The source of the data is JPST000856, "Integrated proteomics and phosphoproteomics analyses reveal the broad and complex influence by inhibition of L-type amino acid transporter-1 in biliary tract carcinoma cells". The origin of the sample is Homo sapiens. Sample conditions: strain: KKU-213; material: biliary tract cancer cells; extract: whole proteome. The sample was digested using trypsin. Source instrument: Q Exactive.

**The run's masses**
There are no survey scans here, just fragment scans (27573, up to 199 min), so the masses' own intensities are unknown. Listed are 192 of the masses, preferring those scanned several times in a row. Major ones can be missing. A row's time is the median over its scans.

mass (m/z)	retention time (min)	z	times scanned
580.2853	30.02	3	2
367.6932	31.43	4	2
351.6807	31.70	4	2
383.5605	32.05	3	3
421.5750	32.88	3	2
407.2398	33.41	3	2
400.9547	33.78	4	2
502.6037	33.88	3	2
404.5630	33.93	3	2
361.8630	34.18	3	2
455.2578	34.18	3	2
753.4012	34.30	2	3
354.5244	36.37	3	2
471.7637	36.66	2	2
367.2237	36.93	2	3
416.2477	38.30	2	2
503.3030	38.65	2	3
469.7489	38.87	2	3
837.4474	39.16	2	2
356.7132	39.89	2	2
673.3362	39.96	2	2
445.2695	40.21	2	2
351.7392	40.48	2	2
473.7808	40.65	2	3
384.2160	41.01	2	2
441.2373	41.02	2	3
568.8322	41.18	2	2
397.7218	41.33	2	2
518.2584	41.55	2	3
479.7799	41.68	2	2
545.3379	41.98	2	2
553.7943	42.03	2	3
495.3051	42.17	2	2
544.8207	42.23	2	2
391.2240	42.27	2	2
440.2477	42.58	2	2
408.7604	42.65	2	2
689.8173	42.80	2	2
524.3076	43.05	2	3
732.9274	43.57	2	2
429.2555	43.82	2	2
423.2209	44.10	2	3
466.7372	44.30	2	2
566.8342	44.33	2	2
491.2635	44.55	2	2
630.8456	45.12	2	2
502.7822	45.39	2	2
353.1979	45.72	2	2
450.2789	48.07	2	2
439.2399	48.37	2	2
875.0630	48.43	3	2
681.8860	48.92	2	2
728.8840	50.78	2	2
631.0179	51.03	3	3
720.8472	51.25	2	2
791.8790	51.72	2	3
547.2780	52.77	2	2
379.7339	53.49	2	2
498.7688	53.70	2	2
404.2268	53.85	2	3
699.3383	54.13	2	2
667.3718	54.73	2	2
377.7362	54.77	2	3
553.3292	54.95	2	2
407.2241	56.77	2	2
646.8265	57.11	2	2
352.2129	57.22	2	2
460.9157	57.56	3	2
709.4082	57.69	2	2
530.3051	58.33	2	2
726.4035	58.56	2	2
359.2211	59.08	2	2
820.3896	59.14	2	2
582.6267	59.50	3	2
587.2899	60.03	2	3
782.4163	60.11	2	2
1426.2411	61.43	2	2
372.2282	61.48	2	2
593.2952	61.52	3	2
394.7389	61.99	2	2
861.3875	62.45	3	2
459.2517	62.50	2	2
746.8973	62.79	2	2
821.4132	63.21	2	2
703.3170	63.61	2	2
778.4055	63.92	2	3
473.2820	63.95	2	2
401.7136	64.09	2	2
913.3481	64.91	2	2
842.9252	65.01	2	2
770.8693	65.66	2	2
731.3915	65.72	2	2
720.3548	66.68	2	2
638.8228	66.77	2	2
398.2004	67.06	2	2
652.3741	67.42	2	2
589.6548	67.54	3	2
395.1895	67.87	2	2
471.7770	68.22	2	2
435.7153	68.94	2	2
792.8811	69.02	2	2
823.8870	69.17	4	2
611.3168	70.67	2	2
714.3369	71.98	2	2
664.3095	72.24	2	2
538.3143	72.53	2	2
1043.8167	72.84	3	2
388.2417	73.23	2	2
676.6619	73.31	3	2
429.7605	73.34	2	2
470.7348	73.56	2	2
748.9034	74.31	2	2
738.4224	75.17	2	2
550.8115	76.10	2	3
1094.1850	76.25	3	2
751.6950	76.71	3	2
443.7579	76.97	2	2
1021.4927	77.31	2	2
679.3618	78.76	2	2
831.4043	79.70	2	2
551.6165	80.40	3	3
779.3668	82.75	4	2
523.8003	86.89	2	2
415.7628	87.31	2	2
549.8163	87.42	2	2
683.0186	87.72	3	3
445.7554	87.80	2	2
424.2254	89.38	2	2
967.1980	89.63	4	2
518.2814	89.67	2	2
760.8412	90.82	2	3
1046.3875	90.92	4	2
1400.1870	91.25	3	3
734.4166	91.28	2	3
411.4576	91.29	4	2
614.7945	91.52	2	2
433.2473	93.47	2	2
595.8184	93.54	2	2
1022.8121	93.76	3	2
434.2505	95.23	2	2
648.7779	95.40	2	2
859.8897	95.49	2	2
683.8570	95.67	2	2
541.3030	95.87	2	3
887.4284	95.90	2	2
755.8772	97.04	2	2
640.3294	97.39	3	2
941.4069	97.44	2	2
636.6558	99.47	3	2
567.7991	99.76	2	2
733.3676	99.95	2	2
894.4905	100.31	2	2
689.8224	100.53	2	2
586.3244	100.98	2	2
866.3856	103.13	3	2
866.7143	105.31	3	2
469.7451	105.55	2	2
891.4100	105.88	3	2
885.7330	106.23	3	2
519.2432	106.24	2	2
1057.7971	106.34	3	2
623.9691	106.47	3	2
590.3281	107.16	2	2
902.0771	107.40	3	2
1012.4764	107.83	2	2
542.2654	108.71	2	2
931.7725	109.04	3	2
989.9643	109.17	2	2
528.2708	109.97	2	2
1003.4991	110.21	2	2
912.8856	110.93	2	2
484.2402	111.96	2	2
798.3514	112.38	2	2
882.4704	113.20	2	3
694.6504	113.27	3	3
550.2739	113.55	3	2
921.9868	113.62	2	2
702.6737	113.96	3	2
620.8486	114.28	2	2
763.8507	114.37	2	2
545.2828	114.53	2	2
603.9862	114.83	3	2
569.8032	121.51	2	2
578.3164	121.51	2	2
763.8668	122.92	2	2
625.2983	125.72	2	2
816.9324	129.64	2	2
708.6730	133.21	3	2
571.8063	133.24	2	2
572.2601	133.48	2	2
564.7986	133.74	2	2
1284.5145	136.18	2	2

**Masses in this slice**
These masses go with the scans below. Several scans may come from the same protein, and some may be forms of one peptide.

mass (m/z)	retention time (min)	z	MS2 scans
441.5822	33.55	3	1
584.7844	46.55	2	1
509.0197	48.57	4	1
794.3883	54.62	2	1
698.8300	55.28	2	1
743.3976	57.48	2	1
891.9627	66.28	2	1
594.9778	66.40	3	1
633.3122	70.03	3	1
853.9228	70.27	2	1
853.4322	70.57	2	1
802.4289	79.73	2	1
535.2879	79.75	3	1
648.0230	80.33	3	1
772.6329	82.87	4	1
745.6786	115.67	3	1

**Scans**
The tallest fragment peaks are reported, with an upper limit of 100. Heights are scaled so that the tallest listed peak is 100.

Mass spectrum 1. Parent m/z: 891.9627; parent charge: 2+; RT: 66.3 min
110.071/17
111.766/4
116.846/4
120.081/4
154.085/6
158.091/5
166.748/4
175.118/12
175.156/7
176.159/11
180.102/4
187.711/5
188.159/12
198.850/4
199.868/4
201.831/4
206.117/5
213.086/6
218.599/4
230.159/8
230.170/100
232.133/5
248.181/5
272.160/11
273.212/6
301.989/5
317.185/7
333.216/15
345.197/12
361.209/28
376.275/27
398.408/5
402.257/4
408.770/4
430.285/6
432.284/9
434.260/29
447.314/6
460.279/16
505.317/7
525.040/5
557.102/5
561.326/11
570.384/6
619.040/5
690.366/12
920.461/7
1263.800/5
Putative IDs:
* [TMT6plex]-MVTETEETQEK[TMT6plex] [99%]
Matched peaks:
y1	376.275
y2	505.317
b1	361.209
b2	460.279
b3	561.326
b4	690.366
b6	920.461
a1	333.216
a2	432.284
intact tag	230.170

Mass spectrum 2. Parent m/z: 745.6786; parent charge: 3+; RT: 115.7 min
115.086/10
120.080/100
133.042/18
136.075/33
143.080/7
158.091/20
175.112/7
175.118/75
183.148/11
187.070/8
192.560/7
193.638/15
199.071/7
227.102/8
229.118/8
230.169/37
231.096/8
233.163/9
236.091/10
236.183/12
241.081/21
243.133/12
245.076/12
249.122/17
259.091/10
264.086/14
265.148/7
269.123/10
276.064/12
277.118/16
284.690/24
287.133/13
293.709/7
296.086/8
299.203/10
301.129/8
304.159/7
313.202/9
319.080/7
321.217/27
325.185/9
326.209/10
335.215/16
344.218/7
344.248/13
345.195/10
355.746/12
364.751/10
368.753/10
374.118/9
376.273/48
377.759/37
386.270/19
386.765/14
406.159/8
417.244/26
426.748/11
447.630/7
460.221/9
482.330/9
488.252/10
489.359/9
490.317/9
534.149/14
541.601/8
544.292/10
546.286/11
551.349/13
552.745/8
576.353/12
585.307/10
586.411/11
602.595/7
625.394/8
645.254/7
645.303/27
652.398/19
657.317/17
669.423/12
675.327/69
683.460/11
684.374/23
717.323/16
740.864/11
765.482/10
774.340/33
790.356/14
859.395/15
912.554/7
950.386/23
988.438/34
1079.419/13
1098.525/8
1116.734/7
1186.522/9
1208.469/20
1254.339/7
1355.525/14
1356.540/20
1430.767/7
Putative IDs:
* [TMT6plex]-RLS[Phospho]TIFEEC[Carbamidomethyl]DEELER [90%]
* [TMT6plex]-RLST[Phospho]IFEEC[Carbamidomethyl]DEELER [5%]
Same sequence; the site is what is uncertain.
Matched peaks (first sequence):
y1	175.118
y2	304.159
y3	417.244
y4	546.286
y5	675.327
y6	790.356
y7	950.386
y8	1079.419
y9	1208.469
y10	1355.525
b1	386.270
b1^2	193.638
y1-NH3	158.091
y2-NH3	287.133
y5-H2O	657.317
b2-NH3	482.330
b3-H3PO4^2	284.690
b4-H3PO4	669.423
b4-H3PO4^2	335.215
internal DEE	374.118
internal FEE	406.159
internal EEC[Carbamidomethyl]D	534.149
imm. F	120.080
imm. C(cam)	133.042
intact tag	230.169

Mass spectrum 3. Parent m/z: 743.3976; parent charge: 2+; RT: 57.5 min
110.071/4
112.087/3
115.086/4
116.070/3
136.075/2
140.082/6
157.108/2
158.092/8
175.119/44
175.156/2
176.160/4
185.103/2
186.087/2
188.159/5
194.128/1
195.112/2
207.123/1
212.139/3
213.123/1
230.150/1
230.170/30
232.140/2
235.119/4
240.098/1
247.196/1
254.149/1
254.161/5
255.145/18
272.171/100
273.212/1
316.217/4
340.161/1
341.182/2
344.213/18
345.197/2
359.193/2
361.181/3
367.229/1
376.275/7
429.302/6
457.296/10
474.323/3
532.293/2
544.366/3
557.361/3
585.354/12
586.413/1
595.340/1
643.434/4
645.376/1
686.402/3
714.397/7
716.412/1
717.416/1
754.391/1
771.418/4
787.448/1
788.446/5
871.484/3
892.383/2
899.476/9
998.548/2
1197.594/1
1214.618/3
Putative IDs:
* [TMT6plex]-NLQEGQVTDPR [99%]
Matched peaks:
y1	175.119
y2	272.171
b1	344.213
b2	457.296
b3	585.354
b4	714.397
b5	771.418
b6	899.476
b7	998.548
b9	1214.618
y1-H2O	157.108
y1-NH3	158.092
y2-H2O	254.161
y2-NH3	255.145
b5-NH3	754.391
b9-NH3	1197.594
a1	316.217
a2	429.302
a3	557.361
a4	686.402
a6	871.484
internal GQ	186.087
imm. R-NH3	112.087
intact tag	230.170
Probably mixed in: [TMT6plex]-STNIAAAASEPHS (2+), giving y3 340.161, b3 532.293, b4 645.376, b5 716.412, b6 787.448

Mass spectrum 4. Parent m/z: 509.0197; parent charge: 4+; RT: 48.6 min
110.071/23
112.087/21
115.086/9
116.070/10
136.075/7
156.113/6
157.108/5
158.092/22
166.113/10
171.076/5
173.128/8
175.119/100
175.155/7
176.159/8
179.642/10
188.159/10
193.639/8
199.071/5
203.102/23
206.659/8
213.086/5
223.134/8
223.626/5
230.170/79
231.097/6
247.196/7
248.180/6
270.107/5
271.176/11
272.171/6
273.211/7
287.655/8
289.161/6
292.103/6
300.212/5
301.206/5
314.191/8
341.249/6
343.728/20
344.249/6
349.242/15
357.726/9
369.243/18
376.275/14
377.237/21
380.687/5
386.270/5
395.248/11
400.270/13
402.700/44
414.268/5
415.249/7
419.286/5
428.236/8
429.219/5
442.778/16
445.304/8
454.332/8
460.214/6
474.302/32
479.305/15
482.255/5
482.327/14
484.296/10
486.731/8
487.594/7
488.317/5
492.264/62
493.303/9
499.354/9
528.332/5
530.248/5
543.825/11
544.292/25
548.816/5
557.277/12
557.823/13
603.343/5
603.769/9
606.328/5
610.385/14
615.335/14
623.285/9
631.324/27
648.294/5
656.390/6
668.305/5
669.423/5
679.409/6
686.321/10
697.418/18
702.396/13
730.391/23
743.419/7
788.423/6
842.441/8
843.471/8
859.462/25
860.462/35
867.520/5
Putative IDs:
* [TMT6plex]-RLQSIGTEN[Deamidated]TEENRR [99%]
Matched peaks:
y1	175.119
y2^2	166.113
y3^2	223.134
y4^2	287.655
y6^2	402.700
y7^2	460.214
y10^2	603.769
b1	386.270
b1^2	193.639
b2	499.354
b4^2	357.726
b5^2	414.268
b6^2	442.778
b7^2	493.303
b8^2	557.823
b9^2	615.335
y1-H2O	157.108
y1-NH3	158.092
y2-NH3	314.191
y3-NH3	428.236
y4-NH3	557.277
y5-NH3	686.321
b2-NH3	482.327
b3-NH3	610.385
b4-NH3	697.418
b6-NH3	867.520
b7-H2O^2	484.296
b8-H2O^2	548.816
b9-H2O^2	606.328
imm. R-NH3	112.087
intact tag	230.170

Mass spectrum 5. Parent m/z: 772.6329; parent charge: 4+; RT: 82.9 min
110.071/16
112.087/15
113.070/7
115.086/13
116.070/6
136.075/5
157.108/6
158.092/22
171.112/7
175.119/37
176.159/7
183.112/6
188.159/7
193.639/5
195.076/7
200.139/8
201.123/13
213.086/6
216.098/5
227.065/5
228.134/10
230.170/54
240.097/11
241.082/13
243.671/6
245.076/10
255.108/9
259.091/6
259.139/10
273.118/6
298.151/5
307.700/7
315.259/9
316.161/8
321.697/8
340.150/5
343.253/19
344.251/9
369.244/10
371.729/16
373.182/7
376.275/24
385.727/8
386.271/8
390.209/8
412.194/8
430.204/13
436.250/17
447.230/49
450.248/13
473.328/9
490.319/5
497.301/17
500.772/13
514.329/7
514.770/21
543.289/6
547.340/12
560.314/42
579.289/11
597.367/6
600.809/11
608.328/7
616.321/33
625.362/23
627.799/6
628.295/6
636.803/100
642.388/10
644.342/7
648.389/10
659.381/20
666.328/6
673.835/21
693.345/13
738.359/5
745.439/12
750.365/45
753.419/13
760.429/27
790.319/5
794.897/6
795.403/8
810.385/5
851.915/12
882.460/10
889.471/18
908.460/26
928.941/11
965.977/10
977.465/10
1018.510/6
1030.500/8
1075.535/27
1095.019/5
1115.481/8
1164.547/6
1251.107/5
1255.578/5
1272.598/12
Putative IDs:
* [TMT6plex]-RQQQEEEDLNLEDRGEETVLGGGTR [99%]
Matched peaks:
y1	175.119
y4	390.209
y5	447.230
y6	560.314
y7	659.381
y8	760.429
y9	889.471
y10	1018.510
y11	1075.535
y12^2	616.321
y13^2	673.835
y14^2	738.359
y15^2	794.897
y16^2	851.915
y17^2	908.460
y18^2	965.977
y19^2	1030.500
y20^2	1095.019
b1	386.271
b1^2	193.639
b2	514.329
b3	642.388
b3^2	321.697
b4^2	385.727
b5^2	450.248
b6^2	514.770
b7^2	579.289
b8	1272.598
b8^2	636.803
b9^2	693.345
b10^2	750.365
b13^2	928.941
b17^2	1164.547
b18^3	810.385
y1-H2O	157.108
y1-NH3	158.092
y2-NH3	259.139
y3-NH3	316.161
y4-NH3	373.182
y5-NH3	430.204
y6-NH3	543.289
b2-NH3	497.301
b3-NH3	625.362
b4-NH3	753.419
b5-NH3	882.460
b8-NH3	1255.578
b8-H2O^2	627.799
b8-NH3^2	628.295
internal LG	171.112
internal TV-H2O	183.112
internal LN-CO	200.139
internal TV	201.123
internal GGT	216.098
internal ED-H2O	227.065
internal LN	228.134
internal EE-H2O	241.082
internal ED	245.076
internal EE	259.091
internal GGGT	273.118
imm. R-NH3	112.087
intact tag	230.170
y15^2+i	795.403

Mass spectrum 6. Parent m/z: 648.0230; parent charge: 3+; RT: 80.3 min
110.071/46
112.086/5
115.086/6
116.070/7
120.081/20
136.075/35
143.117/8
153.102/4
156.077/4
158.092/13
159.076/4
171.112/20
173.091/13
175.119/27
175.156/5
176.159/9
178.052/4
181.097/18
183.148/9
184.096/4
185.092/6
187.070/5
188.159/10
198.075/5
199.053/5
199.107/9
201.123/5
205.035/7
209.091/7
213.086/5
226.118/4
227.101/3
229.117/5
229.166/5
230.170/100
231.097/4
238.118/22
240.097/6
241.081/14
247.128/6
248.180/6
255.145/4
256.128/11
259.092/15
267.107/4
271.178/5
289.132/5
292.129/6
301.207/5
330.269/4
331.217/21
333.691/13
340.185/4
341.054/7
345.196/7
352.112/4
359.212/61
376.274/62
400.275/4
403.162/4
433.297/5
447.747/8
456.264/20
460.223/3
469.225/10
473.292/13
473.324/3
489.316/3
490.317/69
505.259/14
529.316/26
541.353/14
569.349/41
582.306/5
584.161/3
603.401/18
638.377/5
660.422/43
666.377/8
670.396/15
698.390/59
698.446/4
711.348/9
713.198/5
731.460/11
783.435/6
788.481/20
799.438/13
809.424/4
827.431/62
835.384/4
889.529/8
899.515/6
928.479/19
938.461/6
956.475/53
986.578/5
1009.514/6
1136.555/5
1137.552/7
Putative IDs:
* [TMT6plex]-EPIEEEPTGAGLNK[TMT6plex] [99%]
Matched peaks:
y1	376.274
y2	490.317
y3	603.401
y4	660.422
y5	731.460
y6	788.481
y7	889.529
y8	986.578
b1	359.212
b2	456.264
b3	569.349
b4	698.390
b5	827.431
b6	956.475
y2-NH3	473.292
b5-H2O	809.424
b6-H2O	938.461
b8-H2O	1136.555
a1	331.217
a3	541.353
a4	670.396
a5	799.438
a6	928.479
internal GL-CO	143.117
internal TG	159.076
internal GL	171.112
internal PT-H2O	181.097
internal PT	199.107
internal EP-H2O	209.091
internal EP	227.101
internal EE-CO	231.097
internal PTG-H2O	238.118
internal EE-H2O	241.081
internal PTG	256.128
internal EE	259.092
internal PIE	340.185
internal PIEE	469.225
intact tag	230.170
b8-H2O+i	1137.552

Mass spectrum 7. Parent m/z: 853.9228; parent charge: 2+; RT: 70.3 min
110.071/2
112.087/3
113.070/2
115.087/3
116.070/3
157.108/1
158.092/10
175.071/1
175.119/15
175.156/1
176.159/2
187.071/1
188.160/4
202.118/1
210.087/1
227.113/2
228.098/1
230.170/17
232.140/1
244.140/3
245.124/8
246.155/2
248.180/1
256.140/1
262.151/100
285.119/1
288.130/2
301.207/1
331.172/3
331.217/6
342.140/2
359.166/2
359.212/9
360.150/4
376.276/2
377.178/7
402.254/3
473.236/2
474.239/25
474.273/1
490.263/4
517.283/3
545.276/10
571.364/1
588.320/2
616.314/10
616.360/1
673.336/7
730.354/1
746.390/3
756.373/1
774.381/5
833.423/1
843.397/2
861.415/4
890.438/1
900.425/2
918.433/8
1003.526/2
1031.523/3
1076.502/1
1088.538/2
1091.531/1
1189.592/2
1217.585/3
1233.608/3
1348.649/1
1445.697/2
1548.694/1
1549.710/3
Putative IDs:
* [TMT6plex]-EDAAGTSGLGELN[Deamidated]SR [99%]
Matched peaks:
y1	175.119
y2	262.151
y3	377.178
y4	490.263
y11	1091.531
y13	1233.608
b1	359.212
b2	474.239
b3	545.276
b4	616.314
b5	673.336
b6	774.381
b7	861.415
b8	918.433
b9	1031.523
b10	1088.538
b11	1217.585
b13	1445.697
y1-H2O	157.108
y1-NH3	158.092
y2-H2O	244.140
y2-NH3	245.124
y3-H2O	359.166
y3-NH3	360.150
y4-NH3	473.236
b6-H2O	756.373
b7-H2O	843.397
b8-H2O	900.425
a1	331.217
a3	517.283
a4	588.320
a6	746.390
a7	833.423
a8	890.438
a9	1003.526
a11	1189.592
internal DA	187.071
imm. R-NH3	112.087
intact tag	230.170

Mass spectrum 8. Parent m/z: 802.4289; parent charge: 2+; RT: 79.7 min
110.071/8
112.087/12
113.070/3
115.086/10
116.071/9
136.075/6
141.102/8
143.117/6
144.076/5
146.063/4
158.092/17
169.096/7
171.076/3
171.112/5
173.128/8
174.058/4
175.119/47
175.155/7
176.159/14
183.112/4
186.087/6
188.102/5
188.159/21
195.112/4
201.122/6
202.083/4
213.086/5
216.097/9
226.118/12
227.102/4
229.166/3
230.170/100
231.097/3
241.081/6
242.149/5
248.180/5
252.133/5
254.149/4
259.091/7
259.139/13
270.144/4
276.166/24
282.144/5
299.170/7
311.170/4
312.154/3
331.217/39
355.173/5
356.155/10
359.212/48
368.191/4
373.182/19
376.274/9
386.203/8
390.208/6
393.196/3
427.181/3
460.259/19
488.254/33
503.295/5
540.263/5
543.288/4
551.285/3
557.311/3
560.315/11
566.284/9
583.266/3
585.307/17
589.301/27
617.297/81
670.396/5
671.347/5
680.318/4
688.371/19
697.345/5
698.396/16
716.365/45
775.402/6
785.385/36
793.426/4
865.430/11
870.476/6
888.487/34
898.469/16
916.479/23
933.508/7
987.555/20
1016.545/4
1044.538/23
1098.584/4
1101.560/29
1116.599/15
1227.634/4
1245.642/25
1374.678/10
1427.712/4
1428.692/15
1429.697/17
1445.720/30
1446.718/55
Putative IDs:
* [TMT6plex]-EEEVSLQGINTR [99%]
Matched peaks:
y1	175.119
y2	276.166
y3	390.208
y4	503.295
y5	560.315
y6	688.371
y8	888.487
y9	987.555
y10	1116.599
y11	1245.642
b1	359.212
b2	488.254
b3	617.297
b4	716.365
b6	916.479
b7	1044.538
b8	1101.560
y1-NH3	158.092
y2-NH3	259.139
y3-NH3	373.182
y5-NH3	543.288
y6-NH3	671.347
y8-H2O	870.476
y10-H2O	1098.584
y11-H2O	1227.634
b5-H2O	785.385
b6-H2O	898.469
a1	331.217
a2	460.259
a3	589.301
a7	1016.545
parent-H2O^2	793.426
internal GI-CO	143.117
internal GI	171.112
internal SL-CO	173.128
internal SL-H2O	183.112
internal QG	186.087
internal NT-CO	188.102
internal SL	201.122
internal NT	216.097
internal EE-CO	231.097
internal EE-H2O	241.081
internal LQ	242.149
internal EE	259.091
internal LQG	299.170
internal SLQG	386.203
imm. R-NH3	112.087
intact tag	230.170

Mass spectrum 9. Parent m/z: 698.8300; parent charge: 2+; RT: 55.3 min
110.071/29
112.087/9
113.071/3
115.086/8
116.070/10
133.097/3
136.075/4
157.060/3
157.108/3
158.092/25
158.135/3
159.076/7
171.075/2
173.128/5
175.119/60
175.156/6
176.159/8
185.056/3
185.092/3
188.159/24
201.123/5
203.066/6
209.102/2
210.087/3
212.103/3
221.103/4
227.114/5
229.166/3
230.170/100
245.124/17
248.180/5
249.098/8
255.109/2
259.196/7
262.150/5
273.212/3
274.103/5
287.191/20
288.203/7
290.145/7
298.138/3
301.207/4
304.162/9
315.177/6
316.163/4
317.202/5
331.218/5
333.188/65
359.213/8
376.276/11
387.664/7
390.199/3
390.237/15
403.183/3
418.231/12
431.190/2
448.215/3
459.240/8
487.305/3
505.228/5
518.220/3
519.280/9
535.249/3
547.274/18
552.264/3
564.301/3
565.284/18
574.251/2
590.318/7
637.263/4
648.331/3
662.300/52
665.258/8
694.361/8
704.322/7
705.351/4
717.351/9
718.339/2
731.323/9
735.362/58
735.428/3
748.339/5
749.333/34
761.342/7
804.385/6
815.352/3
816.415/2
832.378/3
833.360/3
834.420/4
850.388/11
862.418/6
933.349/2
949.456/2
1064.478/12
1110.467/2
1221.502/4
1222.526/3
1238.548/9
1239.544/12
Putative IDs:
* [TMT6plex]-GMEN[Deamidated]SISDASR [99%]
Matched peaks:
y1	175.119
y2	262.150
y3	333.188
y4	448.215
y5	535.249
y6	648.331
y7	735.362
y8	850.388
y10	1110.467
b1	287.191
b2	418.231
b3	547.274
b4	662.300
b5	749.333
b6	862.418
b7	949.456
b8	1064.478
y1-H2O	157.108
y1-NH3	158.092
y2-NH3	245.124
y3-H2O	315.177
y3-NH3	316.163
y4-NH3	431.190
y5-NH3	518.220
y7-H2O	717.351
y7-NH3	718.339
y8-H2O	832.378
y8-NH3	833.360
b5-H2O	731.323
a1	259.196
a2	390.237
a3	519.280
a6	834.420
internal AS	159.076
internal SI-CO	173.128
internal N[Deamidated]S-H2O	185.056
internal SI	201.123
internal N[Deamidated]S	203.066
internal SDA	274.103
internal N[Deamidated]SIS	403.183
imm. R-NH3	112.087
intact tag	230.170

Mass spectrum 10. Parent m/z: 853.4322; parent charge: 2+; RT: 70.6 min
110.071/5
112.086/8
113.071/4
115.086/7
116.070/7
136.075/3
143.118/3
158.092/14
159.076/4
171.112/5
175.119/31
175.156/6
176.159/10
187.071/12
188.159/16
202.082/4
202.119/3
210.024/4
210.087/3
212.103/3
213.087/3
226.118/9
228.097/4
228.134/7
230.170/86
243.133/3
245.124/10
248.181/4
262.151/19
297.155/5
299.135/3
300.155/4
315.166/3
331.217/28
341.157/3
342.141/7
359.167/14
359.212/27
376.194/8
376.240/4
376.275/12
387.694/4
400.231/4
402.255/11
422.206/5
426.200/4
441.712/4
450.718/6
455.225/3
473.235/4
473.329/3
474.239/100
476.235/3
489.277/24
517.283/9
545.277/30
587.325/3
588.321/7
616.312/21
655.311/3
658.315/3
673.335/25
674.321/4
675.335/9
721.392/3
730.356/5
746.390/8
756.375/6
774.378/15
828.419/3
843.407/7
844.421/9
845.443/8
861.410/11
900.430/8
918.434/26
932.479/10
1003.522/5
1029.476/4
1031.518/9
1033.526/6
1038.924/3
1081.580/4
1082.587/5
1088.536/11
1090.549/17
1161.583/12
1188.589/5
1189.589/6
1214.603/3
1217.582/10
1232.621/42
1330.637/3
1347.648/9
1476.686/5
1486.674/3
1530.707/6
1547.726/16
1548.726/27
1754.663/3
Relative to scan 7, the neutral mass is about 0.98 Da lighter. Shared peaks include that scan's b6, b7, b8, b9, b10, b11, y1 and y2. Moved by the same mass: that scan's y3 to 376.194, y4 to 489.277, y11 to 1090.549, y13 to 1232.621.
Putative IDs:
* [TMT6plex]-EDAAGTSGLGELNSR [99%]
Matched peaks:
y1	175.119
y2	262.151
y3	376.194
y4	489.277
y6	675.335
y8	845.443
y9	932.479
y10	1033.526
y11	1090.549
y12	1161.583
y13	1232.621
y14	1347.648
y14^2	674.321
b1	359.212
b2	474.239
b3	545.277
b4	616.312
b5	673.335
b6	774.378
b7	861.410
b8	918.434
b9	1031.518
b10	1088.536
b11	1217.582
y1-NH3	158.092
y2-NH3	245.124
y3-NH3	359.167
y6-NH3	658.315
y8-NH3	828.419
y13-H2O	1214.603
b6-H2O	756.375
b7-H2O	843.407
b8-H2O	900.430
a1	331.217
a3	517.283
a4	588.321
a6	746.390
a9	1003.522
a11	1189.589
parent-H2O^2	844.421
internal GL-CO	143.118
internal GT	159.076
internal GL	171.112
internal DA	187.071
internal NS	202.082
internal LN	228.134
internal EL	243.133
internal LNS-H2O	297.155
internal LGE	300.155
internal LNS	315.166
imm. R-NH3	112.086
intact tag	230.170

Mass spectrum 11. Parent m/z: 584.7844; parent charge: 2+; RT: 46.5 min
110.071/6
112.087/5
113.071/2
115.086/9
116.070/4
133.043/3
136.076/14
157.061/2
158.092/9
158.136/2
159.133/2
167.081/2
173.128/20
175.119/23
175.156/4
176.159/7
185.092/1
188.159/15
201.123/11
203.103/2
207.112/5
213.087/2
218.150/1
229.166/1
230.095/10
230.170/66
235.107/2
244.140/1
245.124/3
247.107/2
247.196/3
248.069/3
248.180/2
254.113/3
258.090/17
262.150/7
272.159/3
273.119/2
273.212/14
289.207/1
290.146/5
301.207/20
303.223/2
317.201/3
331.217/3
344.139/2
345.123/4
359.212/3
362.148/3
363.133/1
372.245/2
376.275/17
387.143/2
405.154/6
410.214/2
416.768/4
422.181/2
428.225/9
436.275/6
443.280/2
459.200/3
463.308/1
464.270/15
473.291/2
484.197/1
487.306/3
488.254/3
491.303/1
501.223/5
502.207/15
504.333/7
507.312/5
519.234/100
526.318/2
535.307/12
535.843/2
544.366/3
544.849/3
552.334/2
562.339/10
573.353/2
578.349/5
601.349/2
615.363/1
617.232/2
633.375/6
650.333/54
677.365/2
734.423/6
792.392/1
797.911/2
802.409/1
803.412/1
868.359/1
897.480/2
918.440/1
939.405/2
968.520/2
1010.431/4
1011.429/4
Putative IDs:
* [TMT6plex]-AYADPC[Carbamidomethyl]SR [99%]
Matched peaks:
y1	175.119
y2	262.150
y3	422.181
y4	519.234
y7	868.359
b1	301.207
b2	464.270
b3	535.307
b4	650.333
y1-NH3	158.092
y2-H2O	244.140
y2-NH3	245.124
y3-NH3	405.154
y4-H2O	501.223
y4-NH3	502.207
y5-NH3	617.232
a1	273.212
a2	436.275
a3	507.312
internal DP-CO	185.092
internal YA-CO	207.112
internal DP	213.087
internal PC[Carbamidomethyl]-CO	230.095
internal YA	235.107
internal C[Carbamidomethyl]S	248.069
internal PC[Carbamidomethyl]	258.090
internal PC[Carbamidomethyl]S	345.123
imm. R-NH3	112.087
imm. C(cam)	133.043
imm. Y	136.076
intact tag	230.170

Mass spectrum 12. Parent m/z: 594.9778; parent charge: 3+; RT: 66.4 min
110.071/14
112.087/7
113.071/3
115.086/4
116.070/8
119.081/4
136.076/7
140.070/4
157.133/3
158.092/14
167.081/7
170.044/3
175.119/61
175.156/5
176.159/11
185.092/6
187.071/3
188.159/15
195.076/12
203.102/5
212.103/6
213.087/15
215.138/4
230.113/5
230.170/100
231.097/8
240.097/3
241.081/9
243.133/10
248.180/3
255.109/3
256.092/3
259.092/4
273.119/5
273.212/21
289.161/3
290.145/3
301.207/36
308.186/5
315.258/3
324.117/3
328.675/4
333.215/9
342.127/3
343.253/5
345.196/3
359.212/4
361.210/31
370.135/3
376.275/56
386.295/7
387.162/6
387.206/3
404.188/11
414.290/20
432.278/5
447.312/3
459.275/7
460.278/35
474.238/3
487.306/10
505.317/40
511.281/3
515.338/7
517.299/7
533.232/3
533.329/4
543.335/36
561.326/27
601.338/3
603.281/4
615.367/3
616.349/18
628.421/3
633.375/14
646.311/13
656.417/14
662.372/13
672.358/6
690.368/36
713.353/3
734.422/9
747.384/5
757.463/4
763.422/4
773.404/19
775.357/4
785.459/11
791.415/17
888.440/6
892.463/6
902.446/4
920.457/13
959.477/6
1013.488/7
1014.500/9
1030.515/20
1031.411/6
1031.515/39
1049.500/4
Same neutral mass as scan 1, at another charge and at about the same time. Shared peaks include scan 1's b1, b2, b3, b4, b6, y1 and y2.
Putative IDs:
* [TMT6plex]-MVTETEETQEK[TMT6plex] [99%]
Matched peaks:
y1	376.275
y2	505.317
y3	633.375
y4	734.422
b1	361.210
b2	460.278
b3	561.326
b4	690.368
b5	791.415
b6	920.457
b7	1049.500
y2-H2O	487.306
y3-H2O	615.367
y3-NH3	616.349
y3-H2O^2	308.186
b4-H2O	672.358
b5-H2O	773.404
b6-H2O	902.446
a1	333.215
a3	533.329
a4	662.372
a5	763.422
a6	892.463
intact tag	230.170
Probably mixed in: [TMT6plex]-ALELENDR (2+), giving y1 175.119, y2 290.145, y3 404.188, b2 414.290, y4 533.232, b3 543.335, y5 646.311, b4 656.417, y6 775.357, b5 785.459, y7 888.440

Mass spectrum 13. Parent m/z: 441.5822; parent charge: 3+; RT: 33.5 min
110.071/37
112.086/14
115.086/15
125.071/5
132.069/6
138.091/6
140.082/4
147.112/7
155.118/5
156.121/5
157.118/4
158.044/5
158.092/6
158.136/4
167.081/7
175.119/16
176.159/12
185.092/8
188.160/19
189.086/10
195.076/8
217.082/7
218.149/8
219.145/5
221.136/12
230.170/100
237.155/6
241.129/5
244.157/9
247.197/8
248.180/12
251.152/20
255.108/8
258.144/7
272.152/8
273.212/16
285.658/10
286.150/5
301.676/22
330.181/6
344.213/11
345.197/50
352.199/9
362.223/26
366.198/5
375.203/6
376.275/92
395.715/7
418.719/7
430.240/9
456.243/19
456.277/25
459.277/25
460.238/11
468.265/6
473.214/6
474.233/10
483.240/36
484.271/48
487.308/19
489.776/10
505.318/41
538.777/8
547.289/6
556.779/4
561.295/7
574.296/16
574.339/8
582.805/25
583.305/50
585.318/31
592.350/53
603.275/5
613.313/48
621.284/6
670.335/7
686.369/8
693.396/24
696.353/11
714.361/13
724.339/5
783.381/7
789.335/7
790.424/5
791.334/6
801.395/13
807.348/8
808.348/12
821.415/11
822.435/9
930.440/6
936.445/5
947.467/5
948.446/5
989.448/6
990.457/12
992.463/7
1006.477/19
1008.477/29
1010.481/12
Putative IDs:
* [TMT6plex]-DRETSEK[TMT6plex] [99%]
Matched peaks:
y1	376.275
y2	505.318
y3	592.350
y4	693.396
y5	822.435
y6^2	489.776
b1	345.197
b2^2	251.152
b4^2	366.198
b6	947.467
b6^2	474.233
y2-H2O	487.308
y2-H2O^2	244.157
y3-H2O	574.339
b2-NH3	484.271
b3-NH3	613.313
b4-NH3	714.361
b5-NH3	801.395
b6-NH3	930.440
imm. R-NH3	112.086
intact tag	230.170

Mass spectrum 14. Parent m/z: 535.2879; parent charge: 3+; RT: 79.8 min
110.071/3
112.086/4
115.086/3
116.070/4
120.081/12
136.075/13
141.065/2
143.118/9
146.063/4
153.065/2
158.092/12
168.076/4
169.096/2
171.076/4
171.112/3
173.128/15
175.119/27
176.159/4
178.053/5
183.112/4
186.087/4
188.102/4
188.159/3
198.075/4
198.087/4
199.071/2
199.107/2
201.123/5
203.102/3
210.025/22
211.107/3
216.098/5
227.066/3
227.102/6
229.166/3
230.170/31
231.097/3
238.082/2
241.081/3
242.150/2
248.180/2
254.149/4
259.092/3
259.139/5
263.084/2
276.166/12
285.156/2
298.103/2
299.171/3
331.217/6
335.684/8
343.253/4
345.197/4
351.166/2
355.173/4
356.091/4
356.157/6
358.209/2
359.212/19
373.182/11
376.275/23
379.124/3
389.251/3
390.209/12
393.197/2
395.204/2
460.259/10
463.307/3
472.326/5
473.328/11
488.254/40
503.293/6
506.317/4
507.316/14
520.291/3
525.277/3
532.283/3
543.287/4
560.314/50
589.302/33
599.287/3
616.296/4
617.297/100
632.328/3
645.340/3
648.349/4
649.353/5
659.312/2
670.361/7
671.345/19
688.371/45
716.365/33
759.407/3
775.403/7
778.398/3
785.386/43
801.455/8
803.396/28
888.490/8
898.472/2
Same neutral mass as scan 8, at another charge and at about the same time. Shared peaks include that scan's b4, y1, y2, y3, y4, y5, y6 and y8.
Putative IDs:
* [TMT6plex]-EEEVSLQGINTR [99%]
Matched peaks:
y1	175.119
y2	276.166
y3	390.209
y4	503.293
y5	560.314
y6	688.371
y7	801.455
y8	888.490
b1	359.212
b2	488.254
b3	617.297
b4	716.365
b5	803.396
y1-NH3	158.092
y2-NH3	259.139
y3-NH3	373.182
y5-NH3	543.287
y6-H2O	670.361
y6-NH3	671.345
y6-H2O^2	335.684
b3-H2O	599.287
b5-H2O	785.386
b6-H2O	898.472
a1	331.217
a2	460.259
a3	589.302
a5	775.403
internal GI-CO	143.118
internal GI	171.112
internal SL-CO	173.128
internal SL-H2O	183.112
internal QG	186.087
internal NT-CO	188.102
internal NT-H2O	198.087
internal SL	201.123
internal NT	216.098
internal EE-CO	231.097
internal EE-H2O	241.081
internal LQ	242.150
internal EE	259.092
internal GIN	285.156
internal LQG	299.171
imm. R-NH3	112.086
intact tag	230.170

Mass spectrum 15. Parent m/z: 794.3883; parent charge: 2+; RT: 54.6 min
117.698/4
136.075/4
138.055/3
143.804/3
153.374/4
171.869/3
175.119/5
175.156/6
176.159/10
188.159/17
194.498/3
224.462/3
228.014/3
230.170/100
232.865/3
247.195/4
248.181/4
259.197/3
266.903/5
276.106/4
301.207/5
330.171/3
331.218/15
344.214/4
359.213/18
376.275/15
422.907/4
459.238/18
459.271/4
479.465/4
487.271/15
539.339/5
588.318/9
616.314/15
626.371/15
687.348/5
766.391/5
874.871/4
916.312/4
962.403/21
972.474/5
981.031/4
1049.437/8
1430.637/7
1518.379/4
Putative IDs:
* [TMT6plex]-EQEAC[Carbamidomethyl]DSYK[TMT6plex] [99%]
Matched peaks:
y1	376.275
y2	539.339
y3	626.371
y6	972.474
b1	359.213
b2	487.271
b3	616.314
b4	687.348
b6	962.403
b7	1049.437
a1	331.218
a2	459.271
a3	588.318
imm. Y	136.075
intact tag	230.170

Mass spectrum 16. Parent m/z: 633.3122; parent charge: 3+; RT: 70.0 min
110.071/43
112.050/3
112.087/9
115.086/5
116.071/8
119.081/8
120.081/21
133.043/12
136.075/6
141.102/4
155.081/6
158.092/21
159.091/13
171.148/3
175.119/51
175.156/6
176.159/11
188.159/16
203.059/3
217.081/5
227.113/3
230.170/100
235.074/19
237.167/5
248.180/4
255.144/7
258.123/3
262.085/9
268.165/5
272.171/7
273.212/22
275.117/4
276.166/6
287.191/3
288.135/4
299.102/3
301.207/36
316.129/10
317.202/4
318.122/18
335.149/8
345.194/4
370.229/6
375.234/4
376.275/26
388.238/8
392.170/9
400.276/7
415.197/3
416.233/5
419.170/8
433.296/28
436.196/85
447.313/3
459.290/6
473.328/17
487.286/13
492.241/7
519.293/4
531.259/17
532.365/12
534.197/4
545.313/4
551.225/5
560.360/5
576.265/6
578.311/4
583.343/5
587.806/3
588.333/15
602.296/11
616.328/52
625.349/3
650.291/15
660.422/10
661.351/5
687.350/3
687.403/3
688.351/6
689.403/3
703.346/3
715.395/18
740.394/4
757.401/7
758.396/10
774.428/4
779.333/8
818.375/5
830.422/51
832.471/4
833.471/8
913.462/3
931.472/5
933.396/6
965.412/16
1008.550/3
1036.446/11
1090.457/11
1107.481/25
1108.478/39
Putative IDs:
* [TMT6plex]-GEDATDDQFESPK[TMT6plex] as its M+1 isotope [90%]
Matched peaks:
y1	376.275
y2	473.328
y2^2	237.167
y3	560.360
y4	689.403
b1	287.191
b2	416.233
b3	531.259
b4	602.296
b5	703.346
b6	818.375
b7	933.396
y3-NH3^2	272.171
a2	388.238
imm. F	120.081
intact tag	230.170

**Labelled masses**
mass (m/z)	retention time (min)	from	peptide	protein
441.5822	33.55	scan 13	[TMT6plex]-DRETSEK[TMT6plex]	a variant or close relative of KIAA1217
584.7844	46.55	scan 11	[TMT6plex]-AYADPC[Carbamidomethyl]SR	GPATCH4
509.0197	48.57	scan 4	[TMT6plex]-RLQSIGTEN[Deamidated]TEENRR	ALDOA
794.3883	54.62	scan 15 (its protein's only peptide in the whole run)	[TMT6plex]-EQEAC[Carbamidomethyl]DSYK[TMT6plex]	MILR1 (rests on one peptide)
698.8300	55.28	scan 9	[TMT6plex]-GMEN[Deamidated]SISDASR	KIAA1217
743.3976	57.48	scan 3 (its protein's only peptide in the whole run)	[TMT6plex]-NLQEGQVTDPR	CNOT9 (rests on one peptide)
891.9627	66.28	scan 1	[TMT6plex]-MVTETEETQEK[TMT6plex]	SDE2
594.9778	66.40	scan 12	[TMT6plex]-MVTETEETQEK[TMT6plex]	SDE2
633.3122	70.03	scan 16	[TMT6plex]-GEDATDDQFESPK[TMT6plex] as its M+1 isotope	KIAA1217
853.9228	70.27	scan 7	[TMT6plex]-EDAAGTSGLGELN[Deamidated]SR	GPATCH4
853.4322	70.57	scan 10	[TMT6plex]-EDAAGTSGLGELNSR	GPATCH4
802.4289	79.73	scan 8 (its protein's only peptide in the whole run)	[TMT6plex]-EEEVSLQGINTR	WASF2 (rests on one peptide)
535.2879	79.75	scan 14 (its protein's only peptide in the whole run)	[TMT6plex]-EEEVSLQGINTR	WASF2 (rests on one peptide)
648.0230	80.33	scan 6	[TMT6plex]-EPIEEEPTGAGLNK[TMT6plex]	SDE2
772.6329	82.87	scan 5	[TMT6plex]-RQQQEEEDLNLEDRGEETVLGGGTR	GPATCH4
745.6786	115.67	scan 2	[TMT6plex]-RLS[Phospho]TIFEEC[Carbamidomethyl]DEELER (site uncertain)	KIAA1217

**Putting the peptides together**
- Scans 1, 6 and 12: 2 peptides of Splicing regulator SDE2 (SDE2, Q6IQ49). These scans cover residues 312-322 and 328-341 of its 451 residues.
- Scans 2, 9, 13 and 16: 4 peptides of Sickle tail protein homolog (KIAA1217, Q5T5P2) or of its close relatives.
- Scans 5, 7, 10 and 11: 3 peptides of G patch domain-containing protein 4 (GPATCH4, Q5T3I0). These scans cover residues 266-280, 328-335 and 339-363 of its 446 residues.